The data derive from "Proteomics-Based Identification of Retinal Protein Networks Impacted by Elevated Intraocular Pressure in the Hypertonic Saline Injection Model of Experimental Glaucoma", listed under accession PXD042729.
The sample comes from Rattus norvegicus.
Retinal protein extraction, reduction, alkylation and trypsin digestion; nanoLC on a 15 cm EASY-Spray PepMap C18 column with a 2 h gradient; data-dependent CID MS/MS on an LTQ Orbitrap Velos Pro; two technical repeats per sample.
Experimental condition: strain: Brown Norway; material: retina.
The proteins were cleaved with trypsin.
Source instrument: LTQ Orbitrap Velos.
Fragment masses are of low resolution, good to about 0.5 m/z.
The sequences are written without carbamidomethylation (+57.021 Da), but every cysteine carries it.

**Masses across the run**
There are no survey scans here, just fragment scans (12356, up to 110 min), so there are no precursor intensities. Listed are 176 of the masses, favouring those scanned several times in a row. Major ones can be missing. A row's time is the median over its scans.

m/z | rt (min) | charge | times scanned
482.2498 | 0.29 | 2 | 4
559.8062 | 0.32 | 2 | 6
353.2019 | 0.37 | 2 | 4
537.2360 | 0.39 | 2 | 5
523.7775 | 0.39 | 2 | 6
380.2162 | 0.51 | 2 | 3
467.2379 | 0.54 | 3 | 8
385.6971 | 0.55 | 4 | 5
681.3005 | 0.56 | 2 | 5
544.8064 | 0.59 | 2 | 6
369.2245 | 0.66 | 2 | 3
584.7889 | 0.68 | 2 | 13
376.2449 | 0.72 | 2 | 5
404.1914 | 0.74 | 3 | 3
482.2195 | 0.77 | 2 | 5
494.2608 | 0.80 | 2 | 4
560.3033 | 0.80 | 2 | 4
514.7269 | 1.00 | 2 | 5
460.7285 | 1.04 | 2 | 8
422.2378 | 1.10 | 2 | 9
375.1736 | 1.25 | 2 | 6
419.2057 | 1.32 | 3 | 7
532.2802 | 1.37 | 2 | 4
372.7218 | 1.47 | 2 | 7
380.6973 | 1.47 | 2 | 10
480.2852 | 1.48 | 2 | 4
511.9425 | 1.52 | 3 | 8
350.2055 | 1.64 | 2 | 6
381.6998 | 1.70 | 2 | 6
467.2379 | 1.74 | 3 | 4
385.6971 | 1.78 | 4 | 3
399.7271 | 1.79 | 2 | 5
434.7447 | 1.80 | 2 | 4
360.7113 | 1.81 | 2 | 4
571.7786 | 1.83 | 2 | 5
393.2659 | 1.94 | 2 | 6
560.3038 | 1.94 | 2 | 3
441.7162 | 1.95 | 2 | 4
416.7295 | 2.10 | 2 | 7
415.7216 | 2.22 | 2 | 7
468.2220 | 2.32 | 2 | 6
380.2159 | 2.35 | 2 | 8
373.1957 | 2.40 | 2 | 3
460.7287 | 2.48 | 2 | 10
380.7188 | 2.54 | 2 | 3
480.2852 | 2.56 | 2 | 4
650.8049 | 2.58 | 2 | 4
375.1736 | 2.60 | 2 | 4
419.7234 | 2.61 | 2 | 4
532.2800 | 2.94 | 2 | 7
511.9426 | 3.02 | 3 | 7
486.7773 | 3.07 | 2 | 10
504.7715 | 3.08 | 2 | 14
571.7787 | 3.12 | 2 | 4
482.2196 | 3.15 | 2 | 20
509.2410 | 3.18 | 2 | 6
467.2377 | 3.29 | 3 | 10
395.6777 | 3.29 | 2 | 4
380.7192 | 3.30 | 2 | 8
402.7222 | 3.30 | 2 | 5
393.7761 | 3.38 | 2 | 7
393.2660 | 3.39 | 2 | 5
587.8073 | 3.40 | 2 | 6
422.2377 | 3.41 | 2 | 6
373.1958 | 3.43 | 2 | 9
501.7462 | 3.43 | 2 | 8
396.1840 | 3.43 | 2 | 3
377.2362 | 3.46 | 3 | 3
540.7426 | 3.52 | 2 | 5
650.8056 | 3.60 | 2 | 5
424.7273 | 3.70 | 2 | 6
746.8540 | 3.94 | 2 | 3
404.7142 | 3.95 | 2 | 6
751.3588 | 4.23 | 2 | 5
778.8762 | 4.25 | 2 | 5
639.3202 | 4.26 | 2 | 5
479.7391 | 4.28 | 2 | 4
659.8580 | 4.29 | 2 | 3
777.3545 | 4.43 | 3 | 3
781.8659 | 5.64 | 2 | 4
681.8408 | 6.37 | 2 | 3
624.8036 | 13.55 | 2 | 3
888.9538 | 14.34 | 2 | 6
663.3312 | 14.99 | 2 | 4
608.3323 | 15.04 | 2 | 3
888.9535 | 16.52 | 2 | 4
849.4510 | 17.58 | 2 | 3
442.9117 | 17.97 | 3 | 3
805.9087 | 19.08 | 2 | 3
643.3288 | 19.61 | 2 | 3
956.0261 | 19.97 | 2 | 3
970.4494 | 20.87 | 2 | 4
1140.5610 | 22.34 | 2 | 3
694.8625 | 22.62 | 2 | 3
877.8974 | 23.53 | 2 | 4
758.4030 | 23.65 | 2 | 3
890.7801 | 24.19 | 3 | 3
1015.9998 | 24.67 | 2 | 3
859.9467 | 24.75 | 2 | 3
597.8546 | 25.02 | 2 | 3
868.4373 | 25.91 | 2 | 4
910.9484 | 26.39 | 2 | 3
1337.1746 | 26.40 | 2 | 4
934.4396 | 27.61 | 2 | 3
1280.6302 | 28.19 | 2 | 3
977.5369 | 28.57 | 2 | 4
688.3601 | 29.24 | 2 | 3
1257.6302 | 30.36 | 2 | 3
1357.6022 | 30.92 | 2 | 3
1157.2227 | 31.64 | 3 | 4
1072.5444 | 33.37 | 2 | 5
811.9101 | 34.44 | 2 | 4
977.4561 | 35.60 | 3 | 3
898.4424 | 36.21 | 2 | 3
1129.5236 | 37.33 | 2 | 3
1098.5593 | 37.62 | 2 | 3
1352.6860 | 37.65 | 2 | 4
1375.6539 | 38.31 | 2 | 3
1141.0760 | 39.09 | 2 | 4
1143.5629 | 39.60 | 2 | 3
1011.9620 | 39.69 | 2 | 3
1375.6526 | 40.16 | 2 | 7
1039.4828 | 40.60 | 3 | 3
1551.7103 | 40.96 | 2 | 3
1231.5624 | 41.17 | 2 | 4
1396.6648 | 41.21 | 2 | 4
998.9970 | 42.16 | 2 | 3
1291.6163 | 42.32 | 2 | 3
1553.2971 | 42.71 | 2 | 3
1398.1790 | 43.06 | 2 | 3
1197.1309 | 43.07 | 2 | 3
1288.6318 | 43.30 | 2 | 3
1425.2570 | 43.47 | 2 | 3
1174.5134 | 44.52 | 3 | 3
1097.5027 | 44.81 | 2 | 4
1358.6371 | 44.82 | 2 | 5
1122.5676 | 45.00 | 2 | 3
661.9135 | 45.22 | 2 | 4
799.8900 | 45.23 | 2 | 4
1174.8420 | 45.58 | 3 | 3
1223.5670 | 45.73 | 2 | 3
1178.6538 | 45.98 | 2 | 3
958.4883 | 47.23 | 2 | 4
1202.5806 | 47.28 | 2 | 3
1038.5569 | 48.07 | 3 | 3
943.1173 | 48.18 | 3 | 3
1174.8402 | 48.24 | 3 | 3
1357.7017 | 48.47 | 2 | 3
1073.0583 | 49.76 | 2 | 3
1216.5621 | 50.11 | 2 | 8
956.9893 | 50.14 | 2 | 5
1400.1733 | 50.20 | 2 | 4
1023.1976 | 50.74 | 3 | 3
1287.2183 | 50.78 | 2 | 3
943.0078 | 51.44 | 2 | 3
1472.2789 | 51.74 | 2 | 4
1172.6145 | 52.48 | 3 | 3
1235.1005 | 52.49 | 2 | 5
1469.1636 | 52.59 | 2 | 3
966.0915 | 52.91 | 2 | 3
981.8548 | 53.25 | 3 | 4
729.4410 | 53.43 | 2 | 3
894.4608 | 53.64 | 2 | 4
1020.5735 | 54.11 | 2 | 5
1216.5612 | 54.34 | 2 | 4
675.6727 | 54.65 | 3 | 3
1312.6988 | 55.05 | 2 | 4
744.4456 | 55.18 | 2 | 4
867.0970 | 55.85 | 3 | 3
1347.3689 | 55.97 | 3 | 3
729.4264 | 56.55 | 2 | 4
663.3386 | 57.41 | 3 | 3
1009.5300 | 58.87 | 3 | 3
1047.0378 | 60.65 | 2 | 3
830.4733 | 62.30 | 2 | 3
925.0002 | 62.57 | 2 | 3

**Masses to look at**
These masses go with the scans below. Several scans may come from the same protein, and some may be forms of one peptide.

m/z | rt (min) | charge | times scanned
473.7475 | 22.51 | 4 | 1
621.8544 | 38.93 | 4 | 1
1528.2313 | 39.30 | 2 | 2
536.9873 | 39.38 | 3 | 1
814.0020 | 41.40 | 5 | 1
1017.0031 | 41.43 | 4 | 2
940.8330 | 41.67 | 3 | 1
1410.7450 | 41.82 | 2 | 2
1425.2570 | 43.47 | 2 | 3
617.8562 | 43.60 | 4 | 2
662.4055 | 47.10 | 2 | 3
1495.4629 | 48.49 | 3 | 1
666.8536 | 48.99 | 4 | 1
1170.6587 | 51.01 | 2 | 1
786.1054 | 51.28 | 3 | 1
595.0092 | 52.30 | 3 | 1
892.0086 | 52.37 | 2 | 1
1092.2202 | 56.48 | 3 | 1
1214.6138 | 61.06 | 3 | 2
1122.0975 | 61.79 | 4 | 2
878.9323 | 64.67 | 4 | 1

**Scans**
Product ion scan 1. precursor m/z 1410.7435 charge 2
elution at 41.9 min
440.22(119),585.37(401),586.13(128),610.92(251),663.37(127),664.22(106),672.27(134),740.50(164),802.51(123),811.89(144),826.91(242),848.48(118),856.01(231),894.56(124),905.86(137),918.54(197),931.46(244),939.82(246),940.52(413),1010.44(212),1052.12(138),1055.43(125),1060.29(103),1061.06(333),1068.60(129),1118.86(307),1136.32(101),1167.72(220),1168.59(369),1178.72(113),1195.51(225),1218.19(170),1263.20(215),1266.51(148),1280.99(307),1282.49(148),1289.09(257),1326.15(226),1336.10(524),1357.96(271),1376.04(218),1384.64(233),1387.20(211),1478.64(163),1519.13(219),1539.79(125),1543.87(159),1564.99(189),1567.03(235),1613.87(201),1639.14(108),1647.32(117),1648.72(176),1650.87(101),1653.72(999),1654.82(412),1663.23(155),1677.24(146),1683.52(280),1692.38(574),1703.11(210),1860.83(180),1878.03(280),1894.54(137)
Candidates, best first:
- RDYIDHVSQVEPVDGVVLVDPELVK [fairly high]
Protein: S-arrestin (Sag, P15887)
Assigned peaks:
585.37,y5
663.37,b5
856.01,b15^2
894.56,y8-H2O
1061.06,b19^2
1118.86,b20^2
1167.72,y11
1195.51,b10-H2O
1282.49,y12
1478.64,y14
1653.72,b14
1654.82,b14 M+1

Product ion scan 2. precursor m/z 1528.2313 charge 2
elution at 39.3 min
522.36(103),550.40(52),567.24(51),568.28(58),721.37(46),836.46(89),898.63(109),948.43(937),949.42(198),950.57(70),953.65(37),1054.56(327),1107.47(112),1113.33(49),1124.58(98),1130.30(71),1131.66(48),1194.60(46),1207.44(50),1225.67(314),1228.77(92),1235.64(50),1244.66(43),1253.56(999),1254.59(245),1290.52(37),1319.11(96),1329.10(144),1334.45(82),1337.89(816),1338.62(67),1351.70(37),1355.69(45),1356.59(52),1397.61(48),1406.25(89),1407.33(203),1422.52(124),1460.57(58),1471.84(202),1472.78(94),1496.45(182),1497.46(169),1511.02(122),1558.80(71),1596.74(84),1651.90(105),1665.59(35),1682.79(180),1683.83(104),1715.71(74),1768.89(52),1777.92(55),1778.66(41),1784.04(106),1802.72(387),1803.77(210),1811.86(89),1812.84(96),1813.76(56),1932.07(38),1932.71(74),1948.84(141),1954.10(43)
Candidates, best first:
- LMHPQPEDPAKESVQDENLVFEEFAR [fairly high]
Protein: S-arrestin (Sag, P15887)
Assigned peaks:
522.36,y4
948.43,b8
949.42,b8 M+1
1054.56,y18^2
1107.47,y9-NH3
1124.58,y9
1235.64,y10-H2O
1244.66,b11
1253.56,y10
1254.59,y10 M+1
1337.89,y23^2
1351.70,y11-NH3
1355.69,b12-H2O
1356.59,b12-NH3
1406.25,y24^2
1460.57,b13
1471.84,y25^2
1496.45,y12
1497.46,y12 M+1
1682.79,y14
1683.83,y14 M+1
1802.72,b16
1803.77,b16 M+1
1811.86,y15
1812.84,y15 M+1
1932.07,b17

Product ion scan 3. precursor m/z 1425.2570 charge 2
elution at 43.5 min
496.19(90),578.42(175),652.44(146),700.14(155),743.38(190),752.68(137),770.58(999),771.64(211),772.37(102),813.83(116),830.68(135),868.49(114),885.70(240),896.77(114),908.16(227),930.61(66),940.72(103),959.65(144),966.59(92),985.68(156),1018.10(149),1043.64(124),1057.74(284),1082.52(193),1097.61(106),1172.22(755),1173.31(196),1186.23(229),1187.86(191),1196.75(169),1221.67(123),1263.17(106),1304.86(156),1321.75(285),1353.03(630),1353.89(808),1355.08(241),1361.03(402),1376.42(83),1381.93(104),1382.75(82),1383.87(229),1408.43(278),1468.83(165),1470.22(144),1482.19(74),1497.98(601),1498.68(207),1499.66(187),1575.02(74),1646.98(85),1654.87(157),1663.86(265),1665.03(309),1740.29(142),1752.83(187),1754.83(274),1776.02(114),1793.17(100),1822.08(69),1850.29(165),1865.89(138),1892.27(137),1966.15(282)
Candidates, best first:
- DYIDHVSQVEPVDGVVLVDPELVKGK [high]
Protein: S-arrestin (Sag, P15887)
Assigned peaks:
743.38,b6
752.68,y7-H2O
770.58,y7
771.64,y7 M+1
830.68,b7
885.70,y8
930.61,a8
940.72,b8-H2O
1057.74,b9
1097.61,y10
1172.22,y22^2
1196.75,y11
1353.03,y13
1497.98,b13
1646.98,y16-NH3
1663.86,y16
1665.03,y16 M+1
1752.83,b16
1776.02,y17-NH3
1793.17,y17
1865.89,b17
1892.27,y18

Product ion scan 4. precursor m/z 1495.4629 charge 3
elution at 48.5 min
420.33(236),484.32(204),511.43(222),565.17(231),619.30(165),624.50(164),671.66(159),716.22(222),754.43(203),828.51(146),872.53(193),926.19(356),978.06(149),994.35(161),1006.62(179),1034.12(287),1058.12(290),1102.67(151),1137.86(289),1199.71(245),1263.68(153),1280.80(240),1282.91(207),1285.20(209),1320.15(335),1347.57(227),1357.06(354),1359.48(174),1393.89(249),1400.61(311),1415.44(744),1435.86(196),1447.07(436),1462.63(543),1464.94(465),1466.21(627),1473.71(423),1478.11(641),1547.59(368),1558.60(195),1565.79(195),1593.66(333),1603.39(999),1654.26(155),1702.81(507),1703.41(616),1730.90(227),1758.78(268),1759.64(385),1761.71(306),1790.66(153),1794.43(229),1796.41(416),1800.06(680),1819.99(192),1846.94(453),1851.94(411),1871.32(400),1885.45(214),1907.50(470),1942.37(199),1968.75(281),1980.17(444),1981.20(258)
Candidates, best first:
- IKVSVEQIANVVLYSSDYYVKPVASEETQEKVQPNSTLTK [fairly high]
Protein: S-arrestin (Sag, P15887)
Assigned peaks:
1263.68,b12-NH3
1280.80,b12
1320.15,y23^2 or y35^3
1393.89,b13
1415.44,y38^3
1447.07,b39^3
1464.94,y26^2
1473.71,y13
1730.90,b16
1758.78,y31^2
1794.43,y32^2
1968.75,b35^2

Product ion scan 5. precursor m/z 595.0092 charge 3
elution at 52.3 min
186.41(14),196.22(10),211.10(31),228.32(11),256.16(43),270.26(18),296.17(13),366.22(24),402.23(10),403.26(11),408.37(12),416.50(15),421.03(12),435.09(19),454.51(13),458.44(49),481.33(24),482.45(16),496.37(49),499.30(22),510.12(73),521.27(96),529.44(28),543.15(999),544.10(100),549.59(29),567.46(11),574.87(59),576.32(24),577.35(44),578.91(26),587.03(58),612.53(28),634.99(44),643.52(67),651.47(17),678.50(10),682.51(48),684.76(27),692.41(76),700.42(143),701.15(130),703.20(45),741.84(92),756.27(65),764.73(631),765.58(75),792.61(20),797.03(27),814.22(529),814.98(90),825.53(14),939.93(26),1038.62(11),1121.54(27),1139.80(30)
Candidates, best first:
- GVVQDLQQAISKLEVR [high]
Protein: Pyrroline-5-carboxylate reductase 3 (Pycr3, A0A8I5Y6S6)
Assigned peaks:
458.44,y8^2
481.33,b5-H2O
510.12,y13^3
543.15,y14^3
577.35,y10-H2O^2
612.53,b6
700.42,y12^2
764.73,y13^2
814.22,y14^2
1121.54,b11-H2O
1139.80,b11

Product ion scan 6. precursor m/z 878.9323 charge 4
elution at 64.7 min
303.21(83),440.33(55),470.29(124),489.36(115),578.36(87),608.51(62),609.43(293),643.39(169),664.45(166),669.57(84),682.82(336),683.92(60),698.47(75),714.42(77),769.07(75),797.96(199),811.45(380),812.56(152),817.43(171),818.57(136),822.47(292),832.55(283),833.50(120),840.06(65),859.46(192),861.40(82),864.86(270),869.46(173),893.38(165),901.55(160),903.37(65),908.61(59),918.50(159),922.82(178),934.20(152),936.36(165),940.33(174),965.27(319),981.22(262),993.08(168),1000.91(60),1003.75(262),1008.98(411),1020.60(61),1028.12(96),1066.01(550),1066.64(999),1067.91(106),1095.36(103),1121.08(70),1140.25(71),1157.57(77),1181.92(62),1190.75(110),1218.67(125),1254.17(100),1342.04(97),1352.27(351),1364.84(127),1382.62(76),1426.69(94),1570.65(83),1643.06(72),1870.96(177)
Candidates, best first:
- LGDNTYPFLLTFPDYLPCSVM(+15.99)LQPAPQDVGK [fairly high]
Protein: S-arrestin (Sag, P15887)
Assigned peaks:
303.21,y3
470.29,y9^2
643.39,y6
664.45,b6
714.42,y7
797.96,b14^2
811.45,y8
812.56,y8 M+1
869.46,y16-H2O^2
908.61,b8
936.36,b16^2
1066.01,y19^2
1157.57,b20^2
1218.67,b11-NH3
1364.84,b12-H2O
1382.62,b12
1426.69,b25-H2O^2
1643.06,y15
1870.96,b16

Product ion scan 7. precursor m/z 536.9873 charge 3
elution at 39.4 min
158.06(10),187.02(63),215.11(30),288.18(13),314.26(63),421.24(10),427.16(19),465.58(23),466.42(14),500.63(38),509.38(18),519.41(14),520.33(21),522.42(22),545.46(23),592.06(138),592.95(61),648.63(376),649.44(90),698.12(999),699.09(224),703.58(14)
Candidates, best first:
- TLVLVPLLANN(+0.98)RER [medium]
- TLVLVPLLAN(+0.98)NRER [very low]
Protein: S-arrestin (Sag, P15887)
Assigned peaks for the leading candidate:
187.02,a2
215.11,b2
314.26,b3
592.06,y10^2
648.63,y11^2
698.12,y12^2

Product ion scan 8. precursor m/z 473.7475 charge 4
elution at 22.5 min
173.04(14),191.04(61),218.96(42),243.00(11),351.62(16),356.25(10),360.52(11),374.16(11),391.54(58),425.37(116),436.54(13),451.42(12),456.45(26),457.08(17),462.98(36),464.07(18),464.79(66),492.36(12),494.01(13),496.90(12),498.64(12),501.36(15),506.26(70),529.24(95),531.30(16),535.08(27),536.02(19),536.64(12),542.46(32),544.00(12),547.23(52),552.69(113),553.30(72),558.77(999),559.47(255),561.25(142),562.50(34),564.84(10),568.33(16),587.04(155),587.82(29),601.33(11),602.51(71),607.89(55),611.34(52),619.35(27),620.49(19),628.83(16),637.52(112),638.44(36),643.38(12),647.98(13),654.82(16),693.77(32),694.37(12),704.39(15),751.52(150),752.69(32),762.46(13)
Candidates, best first:
- AFATDITDAEEDKIPKK [high]
Protein: S-arrestin (Sag, P15887)
Assigned peaks:
218.96,b2
425.37,y11^3
506.26,b5
529.24,y9^2 or y14-H2O^3
558.77,y15^3
587.04,y10^2
619.35,b6
637.52,y11^2
751.52,y13^2

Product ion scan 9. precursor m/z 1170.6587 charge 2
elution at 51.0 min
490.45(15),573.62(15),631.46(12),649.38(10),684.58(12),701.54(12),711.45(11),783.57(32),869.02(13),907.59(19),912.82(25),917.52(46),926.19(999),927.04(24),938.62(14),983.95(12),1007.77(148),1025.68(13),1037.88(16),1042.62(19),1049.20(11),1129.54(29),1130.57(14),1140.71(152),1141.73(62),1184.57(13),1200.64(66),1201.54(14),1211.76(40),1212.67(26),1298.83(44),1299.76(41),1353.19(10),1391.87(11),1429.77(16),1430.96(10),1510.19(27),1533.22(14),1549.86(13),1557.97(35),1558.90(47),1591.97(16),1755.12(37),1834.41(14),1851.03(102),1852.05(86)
Candidates, best first:
- VQVYPPVGAMSAPTQLQLSLLK [fairly high]
Protein: S-arrestin (Sag, P15887)
Assigned peaks:
783.57,b7
926.19,y18^2
1007.77,y19^2
1129.54,b11
1130.57,b11 M+1
1140.71,y10
1141.73,y10 M+1
1200.64,b12
1201.54,b12 M+1
1211.76,y11
1212.67,y11 M+1
1298.83,y12
1299.76,y12 M+1
1557.97,y15
1851.03,y18
1852.05,y18 M+1

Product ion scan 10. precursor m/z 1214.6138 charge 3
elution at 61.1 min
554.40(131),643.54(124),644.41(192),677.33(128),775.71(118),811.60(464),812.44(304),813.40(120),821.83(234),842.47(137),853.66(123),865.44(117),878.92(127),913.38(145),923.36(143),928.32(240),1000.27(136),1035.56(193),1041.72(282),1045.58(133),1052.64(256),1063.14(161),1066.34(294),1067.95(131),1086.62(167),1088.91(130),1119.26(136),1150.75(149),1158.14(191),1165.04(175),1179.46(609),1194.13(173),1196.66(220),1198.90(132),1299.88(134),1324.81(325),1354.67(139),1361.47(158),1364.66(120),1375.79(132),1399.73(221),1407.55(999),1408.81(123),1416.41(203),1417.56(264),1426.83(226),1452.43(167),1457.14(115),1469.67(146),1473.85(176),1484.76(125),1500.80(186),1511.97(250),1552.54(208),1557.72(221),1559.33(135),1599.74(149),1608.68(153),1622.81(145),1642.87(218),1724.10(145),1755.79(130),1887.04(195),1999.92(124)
Against scan 6, this peptide measures about 129.12 Da heavier. Recurring here: scan 6's y6, y8, y15 and y19^2. Moved by the same mass: that scan's b12 to 1511.97 (b13 here).
Candidates, best first:
- KLGDN(+0.98)TYPFLLTFPDYLPCSVM(+15.99)LQPAPQDVGK [medium]
Protein: S-arrestin (Sag, P15887), if the peptide is right
Assigned peaks:
643.54,y6
811.60,y8
812.44,y8 M+1
878.92,y16^2
1052.64,y10
1066.34,y19^2
1150.75,b10
1407.55,b24-H2O^2
1416.41,b24^2 or y25-H2O^2
1511.97,b13
1557.72,y27^2
1642.87,y15
1724.10,b15
1887.04,b16

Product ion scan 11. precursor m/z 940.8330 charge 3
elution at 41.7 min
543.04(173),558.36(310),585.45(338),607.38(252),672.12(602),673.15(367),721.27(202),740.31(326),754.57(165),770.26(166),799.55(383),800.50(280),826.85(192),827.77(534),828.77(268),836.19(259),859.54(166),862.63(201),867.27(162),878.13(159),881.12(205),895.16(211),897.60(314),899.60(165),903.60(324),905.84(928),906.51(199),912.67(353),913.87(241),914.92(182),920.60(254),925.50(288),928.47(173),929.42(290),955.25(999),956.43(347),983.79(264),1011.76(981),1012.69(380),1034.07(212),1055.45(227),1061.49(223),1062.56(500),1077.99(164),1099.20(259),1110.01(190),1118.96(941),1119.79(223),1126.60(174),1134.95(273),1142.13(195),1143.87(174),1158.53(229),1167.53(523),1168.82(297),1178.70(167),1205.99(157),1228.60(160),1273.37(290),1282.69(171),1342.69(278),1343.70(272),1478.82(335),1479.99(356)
Same neutral mass as scan 1, at another charge and at about the same time. The peaks in common include that scan's b20^2, y5, y12 and y14.
Candidates, best first:
- RDYIDHVSQVEPVDGVVLVDPELVK [fairly high]
Protein: S-arrestin (Sag, P15887)
Assigned peaks:
585.45,y5
607.38,b10^2
672.12,b11^2
740.31,y14^2
770.26,b13^2
799.55,y7
827.77,b14^2
899.60,b7
905.84,b16^2
912.67,y8
955.25,b17^2
1011.76,y9 or b18^2
1118.96,b20^2
1167.53,b21^2
1282.69,y12
1342.69,b11
1343.70,b11 M+1
1478.82,y14
1479.99,y14 M+1

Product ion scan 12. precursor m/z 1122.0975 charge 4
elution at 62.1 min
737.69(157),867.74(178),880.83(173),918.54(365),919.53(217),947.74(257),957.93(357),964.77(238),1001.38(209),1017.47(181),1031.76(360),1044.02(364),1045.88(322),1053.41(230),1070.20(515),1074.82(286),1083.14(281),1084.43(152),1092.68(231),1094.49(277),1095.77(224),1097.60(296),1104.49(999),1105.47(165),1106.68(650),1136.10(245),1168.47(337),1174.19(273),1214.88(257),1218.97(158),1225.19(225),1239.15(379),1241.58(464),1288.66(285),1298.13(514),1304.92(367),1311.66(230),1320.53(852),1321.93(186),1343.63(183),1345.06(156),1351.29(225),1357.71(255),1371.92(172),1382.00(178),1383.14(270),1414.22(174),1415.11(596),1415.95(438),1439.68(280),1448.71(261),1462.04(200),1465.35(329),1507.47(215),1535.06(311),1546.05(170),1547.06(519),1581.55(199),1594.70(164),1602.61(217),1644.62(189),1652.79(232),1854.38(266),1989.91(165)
Candidates, best first:
- IKVSVEQIANVVLYSSDYYVKPVASEETQEKVQPN(+0.98)STLTK [very low]
- IKVSVEQIANVVLYSSDYYVKPVASEETQ(+0.98)EKVQPNSTLTK [very low]
- IKVSVEQIANVVLYSSDYYVKPVASEETQEKVQ(+0.98)PNSTLTK [very low]
- IKVSVEQIANVVLYSSDYYVKPVASEETQEKVQPNSTLTK at M+1 [very low]
Protein: S-arrestin (Sag, P15887)
Assigned peaks for the leading candidate:
918.54,b25^3
1031.76,y27^3
1044.02,y19^2
1136.10,b20^2
1239.15,y22^2
1298.13,b23^2
1320.53,y23^2 or y35^3
1465.35,y26^2
1547.06,y27^2
1652.79,y29^2
1989.91,y18

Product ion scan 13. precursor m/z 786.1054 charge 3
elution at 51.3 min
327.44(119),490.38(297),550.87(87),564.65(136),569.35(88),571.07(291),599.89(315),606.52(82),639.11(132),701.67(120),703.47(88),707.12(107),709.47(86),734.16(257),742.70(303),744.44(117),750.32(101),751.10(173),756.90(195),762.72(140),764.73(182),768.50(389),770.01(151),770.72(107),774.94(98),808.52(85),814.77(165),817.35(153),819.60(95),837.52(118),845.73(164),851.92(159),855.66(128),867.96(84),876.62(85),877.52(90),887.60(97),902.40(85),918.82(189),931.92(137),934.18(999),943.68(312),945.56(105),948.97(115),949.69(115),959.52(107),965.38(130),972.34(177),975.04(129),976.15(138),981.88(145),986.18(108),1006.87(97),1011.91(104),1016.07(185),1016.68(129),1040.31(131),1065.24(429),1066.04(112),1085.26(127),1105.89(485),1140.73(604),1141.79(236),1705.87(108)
Candidates, best first:
- VQVYPPVGAM(+15.99)SAPTQLQLSLLK [fairly high]
Protein: S-arrestin (Sag, P15887)
Assigned peaks:
327.44,b3
490.38,b4
564.65,b11-H2O^2
569.35,b5-H2O
571.07,y10^2
599.89,b12-H2O^2
606.52,y11^2
701.67,y6
814.77,y7
819.60,b16-H2O^2
934.18,y18^2
948.97,b18^2
1006.87,y19-H2O^2
1040.31,b20-H2O^2
1065.24,y20^2
1105.89,b21^2
1140.73,y10
1141.79,y10 M+1

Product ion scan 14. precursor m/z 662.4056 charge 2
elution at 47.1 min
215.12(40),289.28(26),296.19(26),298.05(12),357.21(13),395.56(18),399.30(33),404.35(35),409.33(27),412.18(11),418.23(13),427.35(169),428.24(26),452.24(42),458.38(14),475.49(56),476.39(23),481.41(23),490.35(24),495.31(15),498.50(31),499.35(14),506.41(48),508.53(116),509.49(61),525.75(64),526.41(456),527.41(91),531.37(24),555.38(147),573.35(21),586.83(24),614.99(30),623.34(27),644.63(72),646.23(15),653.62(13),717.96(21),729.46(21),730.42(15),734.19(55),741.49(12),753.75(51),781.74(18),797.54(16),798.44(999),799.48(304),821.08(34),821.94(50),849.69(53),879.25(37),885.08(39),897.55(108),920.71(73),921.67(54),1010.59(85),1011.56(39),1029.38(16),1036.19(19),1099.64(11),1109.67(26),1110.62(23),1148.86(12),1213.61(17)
Candidates, best first:
- TLVLVPLLAN(+0.98)NR [medium]
- TLVLVPLLANN(+0.98)R [very low]
Protein: S-arrestin (Sag, P15887)
Assigned peaks for the leading candidate:
215.12,b2
289.28,y2
296.19,b3-H2O
399.30,a4
404.35,y3
409.33,b4-H2O
427.35,b4
428.24,b4 M+1
498.50,a5
508.53,b5-H2O
526.41,b5
527.41,b5 M+1
555.38,y10^2
623.34,b6
798.44,y7
799.48,y7 M+1
849.69,b8
897.55,y8
920.71,b9
921.67,b9 M+1
1010.59,y9
1011.56,y9 M+1
1109.67,y10
1110.62,y10 M+1

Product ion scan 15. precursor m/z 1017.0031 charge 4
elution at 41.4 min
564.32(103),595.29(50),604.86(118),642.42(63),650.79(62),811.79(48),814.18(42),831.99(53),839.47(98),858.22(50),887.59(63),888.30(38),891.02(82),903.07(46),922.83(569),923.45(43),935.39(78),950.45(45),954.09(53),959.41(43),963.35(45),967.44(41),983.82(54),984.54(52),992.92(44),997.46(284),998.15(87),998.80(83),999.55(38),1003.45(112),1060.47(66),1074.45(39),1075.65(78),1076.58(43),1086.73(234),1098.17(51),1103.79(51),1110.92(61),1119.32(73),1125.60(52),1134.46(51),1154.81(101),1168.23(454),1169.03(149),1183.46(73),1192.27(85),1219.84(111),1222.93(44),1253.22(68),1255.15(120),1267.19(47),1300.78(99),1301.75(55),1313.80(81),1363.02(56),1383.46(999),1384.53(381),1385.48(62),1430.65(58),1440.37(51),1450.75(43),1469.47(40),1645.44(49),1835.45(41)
Candidates, best first:
- KVQHAPPEMGPQPCAEASWQFFMSDKPLHLSVSLSK [low]
Protein: S-arrestin (Sag, P15887), if the peptide is right
Assigned peaks:
564.32,b5
604.86,y11^2
887.59,b8
922.83,y24^3
983.82,y9
1119.32,y19^2
1154.81,y20^2
1168.23,y31^3
1300.78,b12
1301.75,b12 M+1
1383.46,y24^2

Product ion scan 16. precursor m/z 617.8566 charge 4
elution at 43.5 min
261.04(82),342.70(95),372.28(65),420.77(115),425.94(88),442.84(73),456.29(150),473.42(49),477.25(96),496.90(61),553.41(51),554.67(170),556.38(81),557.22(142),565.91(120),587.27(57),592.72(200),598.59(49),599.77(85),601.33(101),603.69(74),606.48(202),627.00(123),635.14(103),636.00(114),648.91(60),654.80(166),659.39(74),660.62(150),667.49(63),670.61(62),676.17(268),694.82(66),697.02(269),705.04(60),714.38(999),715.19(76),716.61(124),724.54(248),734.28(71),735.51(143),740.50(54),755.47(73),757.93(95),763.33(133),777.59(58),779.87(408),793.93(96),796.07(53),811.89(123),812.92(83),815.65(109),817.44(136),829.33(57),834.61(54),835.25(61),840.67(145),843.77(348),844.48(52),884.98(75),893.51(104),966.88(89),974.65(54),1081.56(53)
Candidates, best first:
- VQVYPPVGAMSAPTQLQLSLLKK [fairly high]
Protein: S-arrestin (Sag, P15887)
Assigned peaks:
556.38,b11-H2O^2
587.27,b5
635.14,y11^2
660.62,y19^3
670.61,y12^2
714.38,y13^2
779.87,y14^2
843.77,y16^2
893.51,b9-H2O or y17^2

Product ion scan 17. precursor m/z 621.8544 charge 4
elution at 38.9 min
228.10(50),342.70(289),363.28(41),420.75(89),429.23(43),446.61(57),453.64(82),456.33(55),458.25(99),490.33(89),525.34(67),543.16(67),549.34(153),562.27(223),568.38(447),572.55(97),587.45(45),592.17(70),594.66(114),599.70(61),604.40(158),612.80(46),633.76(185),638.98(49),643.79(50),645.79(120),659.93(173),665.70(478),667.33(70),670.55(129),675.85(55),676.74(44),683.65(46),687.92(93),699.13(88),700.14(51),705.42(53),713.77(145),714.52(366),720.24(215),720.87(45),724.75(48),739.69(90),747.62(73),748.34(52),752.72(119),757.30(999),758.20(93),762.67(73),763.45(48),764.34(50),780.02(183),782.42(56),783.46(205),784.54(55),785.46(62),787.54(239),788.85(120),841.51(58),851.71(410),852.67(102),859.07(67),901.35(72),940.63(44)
Relative to scan 16, the neutral mass is about 15.99 Da heavier. The peaks in common include scan 16's b5 and y12^2. Shifted by that mass, divided by the ion's charge: that scan's y14^2 to 787.54, y16^2 to 851.71, y19^3 to 665.70.
Candidates, best first:
- VQVYPPVGAM(+15.99)SAPTQLQLSLLKK [fairly high]
Protein: S-arrestin (Sag, P15887)
Assigned peaks:
228.10,b2
490.33,b4
549.34,y15^3
568.38,y16^3
587.45,b5
633.76,y18^3
665.70,y19^3
667.33,b6-NH3
670.55,y12^2
699.13,b14-H2O^2
713.77,y13^2
720.24,y20^3
783.46,b7
784.54,b7 M+1
787.54,y14^2
851.71,y16^2

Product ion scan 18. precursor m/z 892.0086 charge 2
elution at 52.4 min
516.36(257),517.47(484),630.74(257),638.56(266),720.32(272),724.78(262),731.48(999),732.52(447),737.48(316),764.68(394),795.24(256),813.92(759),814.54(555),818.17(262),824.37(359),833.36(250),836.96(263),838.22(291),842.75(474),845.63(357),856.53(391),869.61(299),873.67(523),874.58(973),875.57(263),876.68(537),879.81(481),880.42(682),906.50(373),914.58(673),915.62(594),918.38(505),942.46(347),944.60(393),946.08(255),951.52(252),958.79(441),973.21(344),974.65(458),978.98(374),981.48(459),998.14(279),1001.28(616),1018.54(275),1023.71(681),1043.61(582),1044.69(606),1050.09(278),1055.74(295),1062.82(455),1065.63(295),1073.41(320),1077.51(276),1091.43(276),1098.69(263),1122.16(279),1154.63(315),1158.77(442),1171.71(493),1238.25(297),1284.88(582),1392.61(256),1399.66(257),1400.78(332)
Candidates, best first:
- GVVQDLQQAISKLEVR [high]
Protein: Pyrroline-5-carboxylate reductase 3 (Pycr3, A0A8I5Y6S6)
Assigned peaks:
516.36,y4
731.48,y6
732.52,y6 M+1
764.68,y13^2
813.92,y14^2
915.62,y8
1043.61,y9
1171.71,y10
1284.88,y11

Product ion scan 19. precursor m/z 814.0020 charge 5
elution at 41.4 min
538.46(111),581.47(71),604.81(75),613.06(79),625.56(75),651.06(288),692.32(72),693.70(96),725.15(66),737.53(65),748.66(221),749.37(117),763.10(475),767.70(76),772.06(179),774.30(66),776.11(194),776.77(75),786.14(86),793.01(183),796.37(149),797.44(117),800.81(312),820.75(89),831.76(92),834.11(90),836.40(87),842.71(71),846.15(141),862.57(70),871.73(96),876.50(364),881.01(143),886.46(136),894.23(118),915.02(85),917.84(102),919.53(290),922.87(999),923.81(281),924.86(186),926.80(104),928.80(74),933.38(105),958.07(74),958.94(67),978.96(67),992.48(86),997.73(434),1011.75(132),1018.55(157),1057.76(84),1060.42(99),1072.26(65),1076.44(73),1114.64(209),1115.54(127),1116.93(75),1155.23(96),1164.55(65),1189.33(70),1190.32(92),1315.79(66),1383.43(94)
Candidates, best first: no peptide assigned

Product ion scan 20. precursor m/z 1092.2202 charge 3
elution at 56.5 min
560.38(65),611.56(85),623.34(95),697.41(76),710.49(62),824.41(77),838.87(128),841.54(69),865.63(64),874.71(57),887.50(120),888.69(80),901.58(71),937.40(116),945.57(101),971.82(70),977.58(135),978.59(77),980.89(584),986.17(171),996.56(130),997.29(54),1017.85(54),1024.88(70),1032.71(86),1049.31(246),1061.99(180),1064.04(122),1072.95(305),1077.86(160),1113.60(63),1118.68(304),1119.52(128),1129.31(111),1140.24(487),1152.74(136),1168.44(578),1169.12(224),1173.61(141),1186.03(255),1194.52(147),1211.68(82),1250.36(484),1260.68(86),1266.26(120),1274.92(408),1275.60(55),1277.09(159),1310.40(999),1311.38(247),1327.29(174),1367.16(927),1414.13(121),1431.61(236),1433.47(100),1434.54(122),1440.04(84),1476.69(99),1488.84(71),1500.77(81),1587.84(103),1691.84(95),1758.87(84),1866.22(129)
Candidates, best first:
- VSVEQIANVVLYSSDYYVKPVASEETQEK [fairly high]
Protein: S-arrestin (Sag, P15887)
Assigned peaks:
623.34,y11^2
710.49,b7-NH3
824.41,b8-NH3
841.54,b8
937.40,y16^2
980.89,y17^2
997.29,y26^3
1061.99,y18^2
1118.68,y19^2
1152.74,b11
1168.44,y20^2
1274.92,y22^2
1310.40,y23^2
1367.16,y24^2

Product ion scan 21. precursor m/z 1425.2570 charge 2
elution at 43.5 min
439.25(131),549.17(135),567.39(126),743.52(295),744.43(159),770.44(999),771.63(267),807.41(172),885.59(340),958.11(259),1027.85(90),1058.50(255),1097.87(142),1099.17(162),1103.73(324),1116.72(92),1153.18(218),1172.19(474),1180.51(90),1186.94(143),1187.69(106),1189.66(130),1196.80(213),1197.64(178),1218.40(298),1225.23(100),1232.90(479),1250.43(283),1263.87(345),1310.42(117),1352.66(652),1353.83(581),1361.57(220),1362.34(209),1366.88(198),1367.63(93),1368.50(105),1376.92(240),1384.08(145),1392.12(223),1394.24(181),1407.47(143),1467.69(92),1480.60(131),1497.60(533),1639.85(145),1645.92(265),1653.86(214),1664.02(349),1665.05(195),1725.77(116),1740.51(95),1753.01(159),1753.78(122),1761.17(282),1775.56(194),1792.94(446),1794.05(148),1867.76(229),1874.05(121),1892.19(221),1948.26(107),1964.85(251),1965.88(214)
The same precursor as scan 3 and at about the same time. The peaks in common include scan 3's y7, y8, y11, y13, y16, y17, y18 and y22^2.
Candidates, best first:
- DYIDHVSQVEPVDGVVLVDPELVKGK [high]
Protein: S-arrestin (Sag, P15887)
Assigned peaks:
743.52,b6
744.43,b6 M+1
770.44,y7
771.63,y7 M+1
885.59,y8
1103.73,y21^2
1172.19,y22^2
1196.80,y11
1197.64,y11 M+1
1352.66,y13
1353.83,y13 M+1
1467.69,y14
1480.60,b13-NH3
1497.60,b13
1645.92,y16-H2O
1653.86,b15
1664.02,y16
1665.05,y16 M+1
1753.01,b16
1792.94,y17
1794.05,y17 M+1
1874.05,y18-H2O
1892.19,y18
1964.85,b18
1965.88,b18 M+1

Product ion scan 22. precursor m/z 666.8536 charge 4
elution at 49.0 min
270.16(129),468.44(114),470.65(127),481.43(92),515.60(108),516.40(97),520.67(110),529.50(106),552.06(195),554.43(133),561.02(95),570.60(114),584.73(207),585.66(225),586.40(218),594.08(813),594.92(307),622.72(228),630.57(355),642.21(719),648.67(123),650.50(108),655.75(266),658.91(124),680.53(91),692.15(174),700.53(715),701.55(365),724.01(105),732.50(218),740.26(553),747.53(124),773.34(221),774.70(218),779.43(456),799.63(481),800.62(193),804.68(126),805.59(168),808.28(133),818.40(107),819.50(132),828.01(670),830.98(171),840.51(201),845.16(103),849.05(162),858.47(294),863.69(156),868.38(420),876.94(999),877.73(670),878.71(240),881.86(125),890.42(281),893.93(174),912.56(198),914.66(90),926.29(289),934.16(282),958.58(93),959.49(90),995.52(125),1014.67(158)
Compared with scan 11, the neutral mass is about 156.09 Da lighter. Recurring here: scan 11's y5, y7, y8 and y14^2. Shifted by that mass, divided by the ion's charge: scan 11's b10^2 to 529.50 (b9^2 here), b11^2 to 594.08 (b10^2 here), b17^2 to 876.94 (b16^2 here).
Candidates, best first:
- DYIDHVSQVEPVDGVVLVDPELVK [fairly high]
Protein: S-arrestin (Sag, P15887)
Assigned peaks:
529.50,b9^2
585.66,y5
594.08,b10^2
642.21,y12^2
700.53,y6
701.55,y6 M+1
740.26,y14^2
799.63,y7
800.62,y7 M+1
804.68,y15^2
876.94,b16^2
912.56,y8
958.58,b8

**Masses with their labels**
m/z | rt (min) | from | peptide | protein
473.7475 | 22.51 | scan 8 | AFATDITDAEEDKIPKK | Sag
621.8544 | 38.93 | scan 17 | VQVYPPVGAM(+15.99)SAPTQLQLSLLKK | Sag
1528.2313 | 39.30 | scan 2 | LMHPQPEDPAKESVQDENLVFEEFAR | Sag
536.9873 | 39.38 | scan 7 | TLVLVPLLANN(+0.98)RER (site uncertain) | Sag
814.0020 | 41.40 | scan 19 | unknown | -
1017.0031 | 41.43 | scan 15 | KVQHAPPEMGPQPCAEASWQFFMSDKPLHLSVSLSK (uncertain) | Sag, if the peptide is right
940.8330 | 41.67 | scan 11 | RDYIDHVSQVEPVDGVVLVDPELVK | Sag
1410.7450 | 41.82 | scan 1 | RDYIDHVSQVEPVDGVVLVDPELVK | Sag
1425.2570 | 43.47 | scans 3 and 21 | DYIDHVSQVEPVDGVVLVDPELVKGK | Sag
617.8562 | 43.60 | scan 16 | VQVYPPVGAMSAPTQLQLSLLKK | Sag
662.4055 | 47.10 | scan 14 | TLVLVPLLAN(+0.98)NR (site uncertain) | Sag
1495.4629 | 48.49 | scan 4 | IKVSVEQIANVVLYSSDYYVKPVASEETQEKVQPNSTLTK | Sag
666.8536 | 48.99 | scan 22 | DYIDHVSQVEPVDGVVLVDPELVK | Sag
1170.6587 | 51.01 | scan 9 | VQVYPPVGAMSAPTQLQLSLLK | Sag
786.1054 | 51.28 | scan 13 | VQVYPPVGAM(+15.99)SAPTQLQLSLLK | Sag
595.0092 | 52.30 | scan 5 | GVVQDLQQAISKLEVR | Pycr3
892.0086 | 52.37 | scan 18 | GVVQDLQQAISKLEVR | Pycr3
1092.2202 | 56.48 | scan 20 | VSVEQIANVVLYSSDYYVKPVASEETQEK | Sag
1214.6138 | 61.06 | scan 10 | KLGDN(+0.98)TYPFLLTFPDYLPCSVM(+15.99)LQPAPQDVGK (uncertain) | Sag, if the peptide is right
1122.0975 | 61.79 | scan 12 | IKVSVEQIANVVLYSSDYYVKPVASEETQEKVQPN(+0.98)STLTK (modification uncertain) | Sag
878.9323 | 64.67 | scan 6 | LGDNTYPFLLTFPDYLPCSVM(+15.99)LQPAPQDVGK | Sag

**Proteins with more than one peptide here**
- Scans 1, 2, 3, 4, 6, 7, 8, 9, 11, 12, 13, 14, 16, 17, 20, 21 and 22: 12 peptides of S-arrestin (Sag, P15887). These scans cover residues 30-56, 89-142, 152-168, 238-291 and 356-381 of its 403 residues. Scans 10 and 15 may belong here too.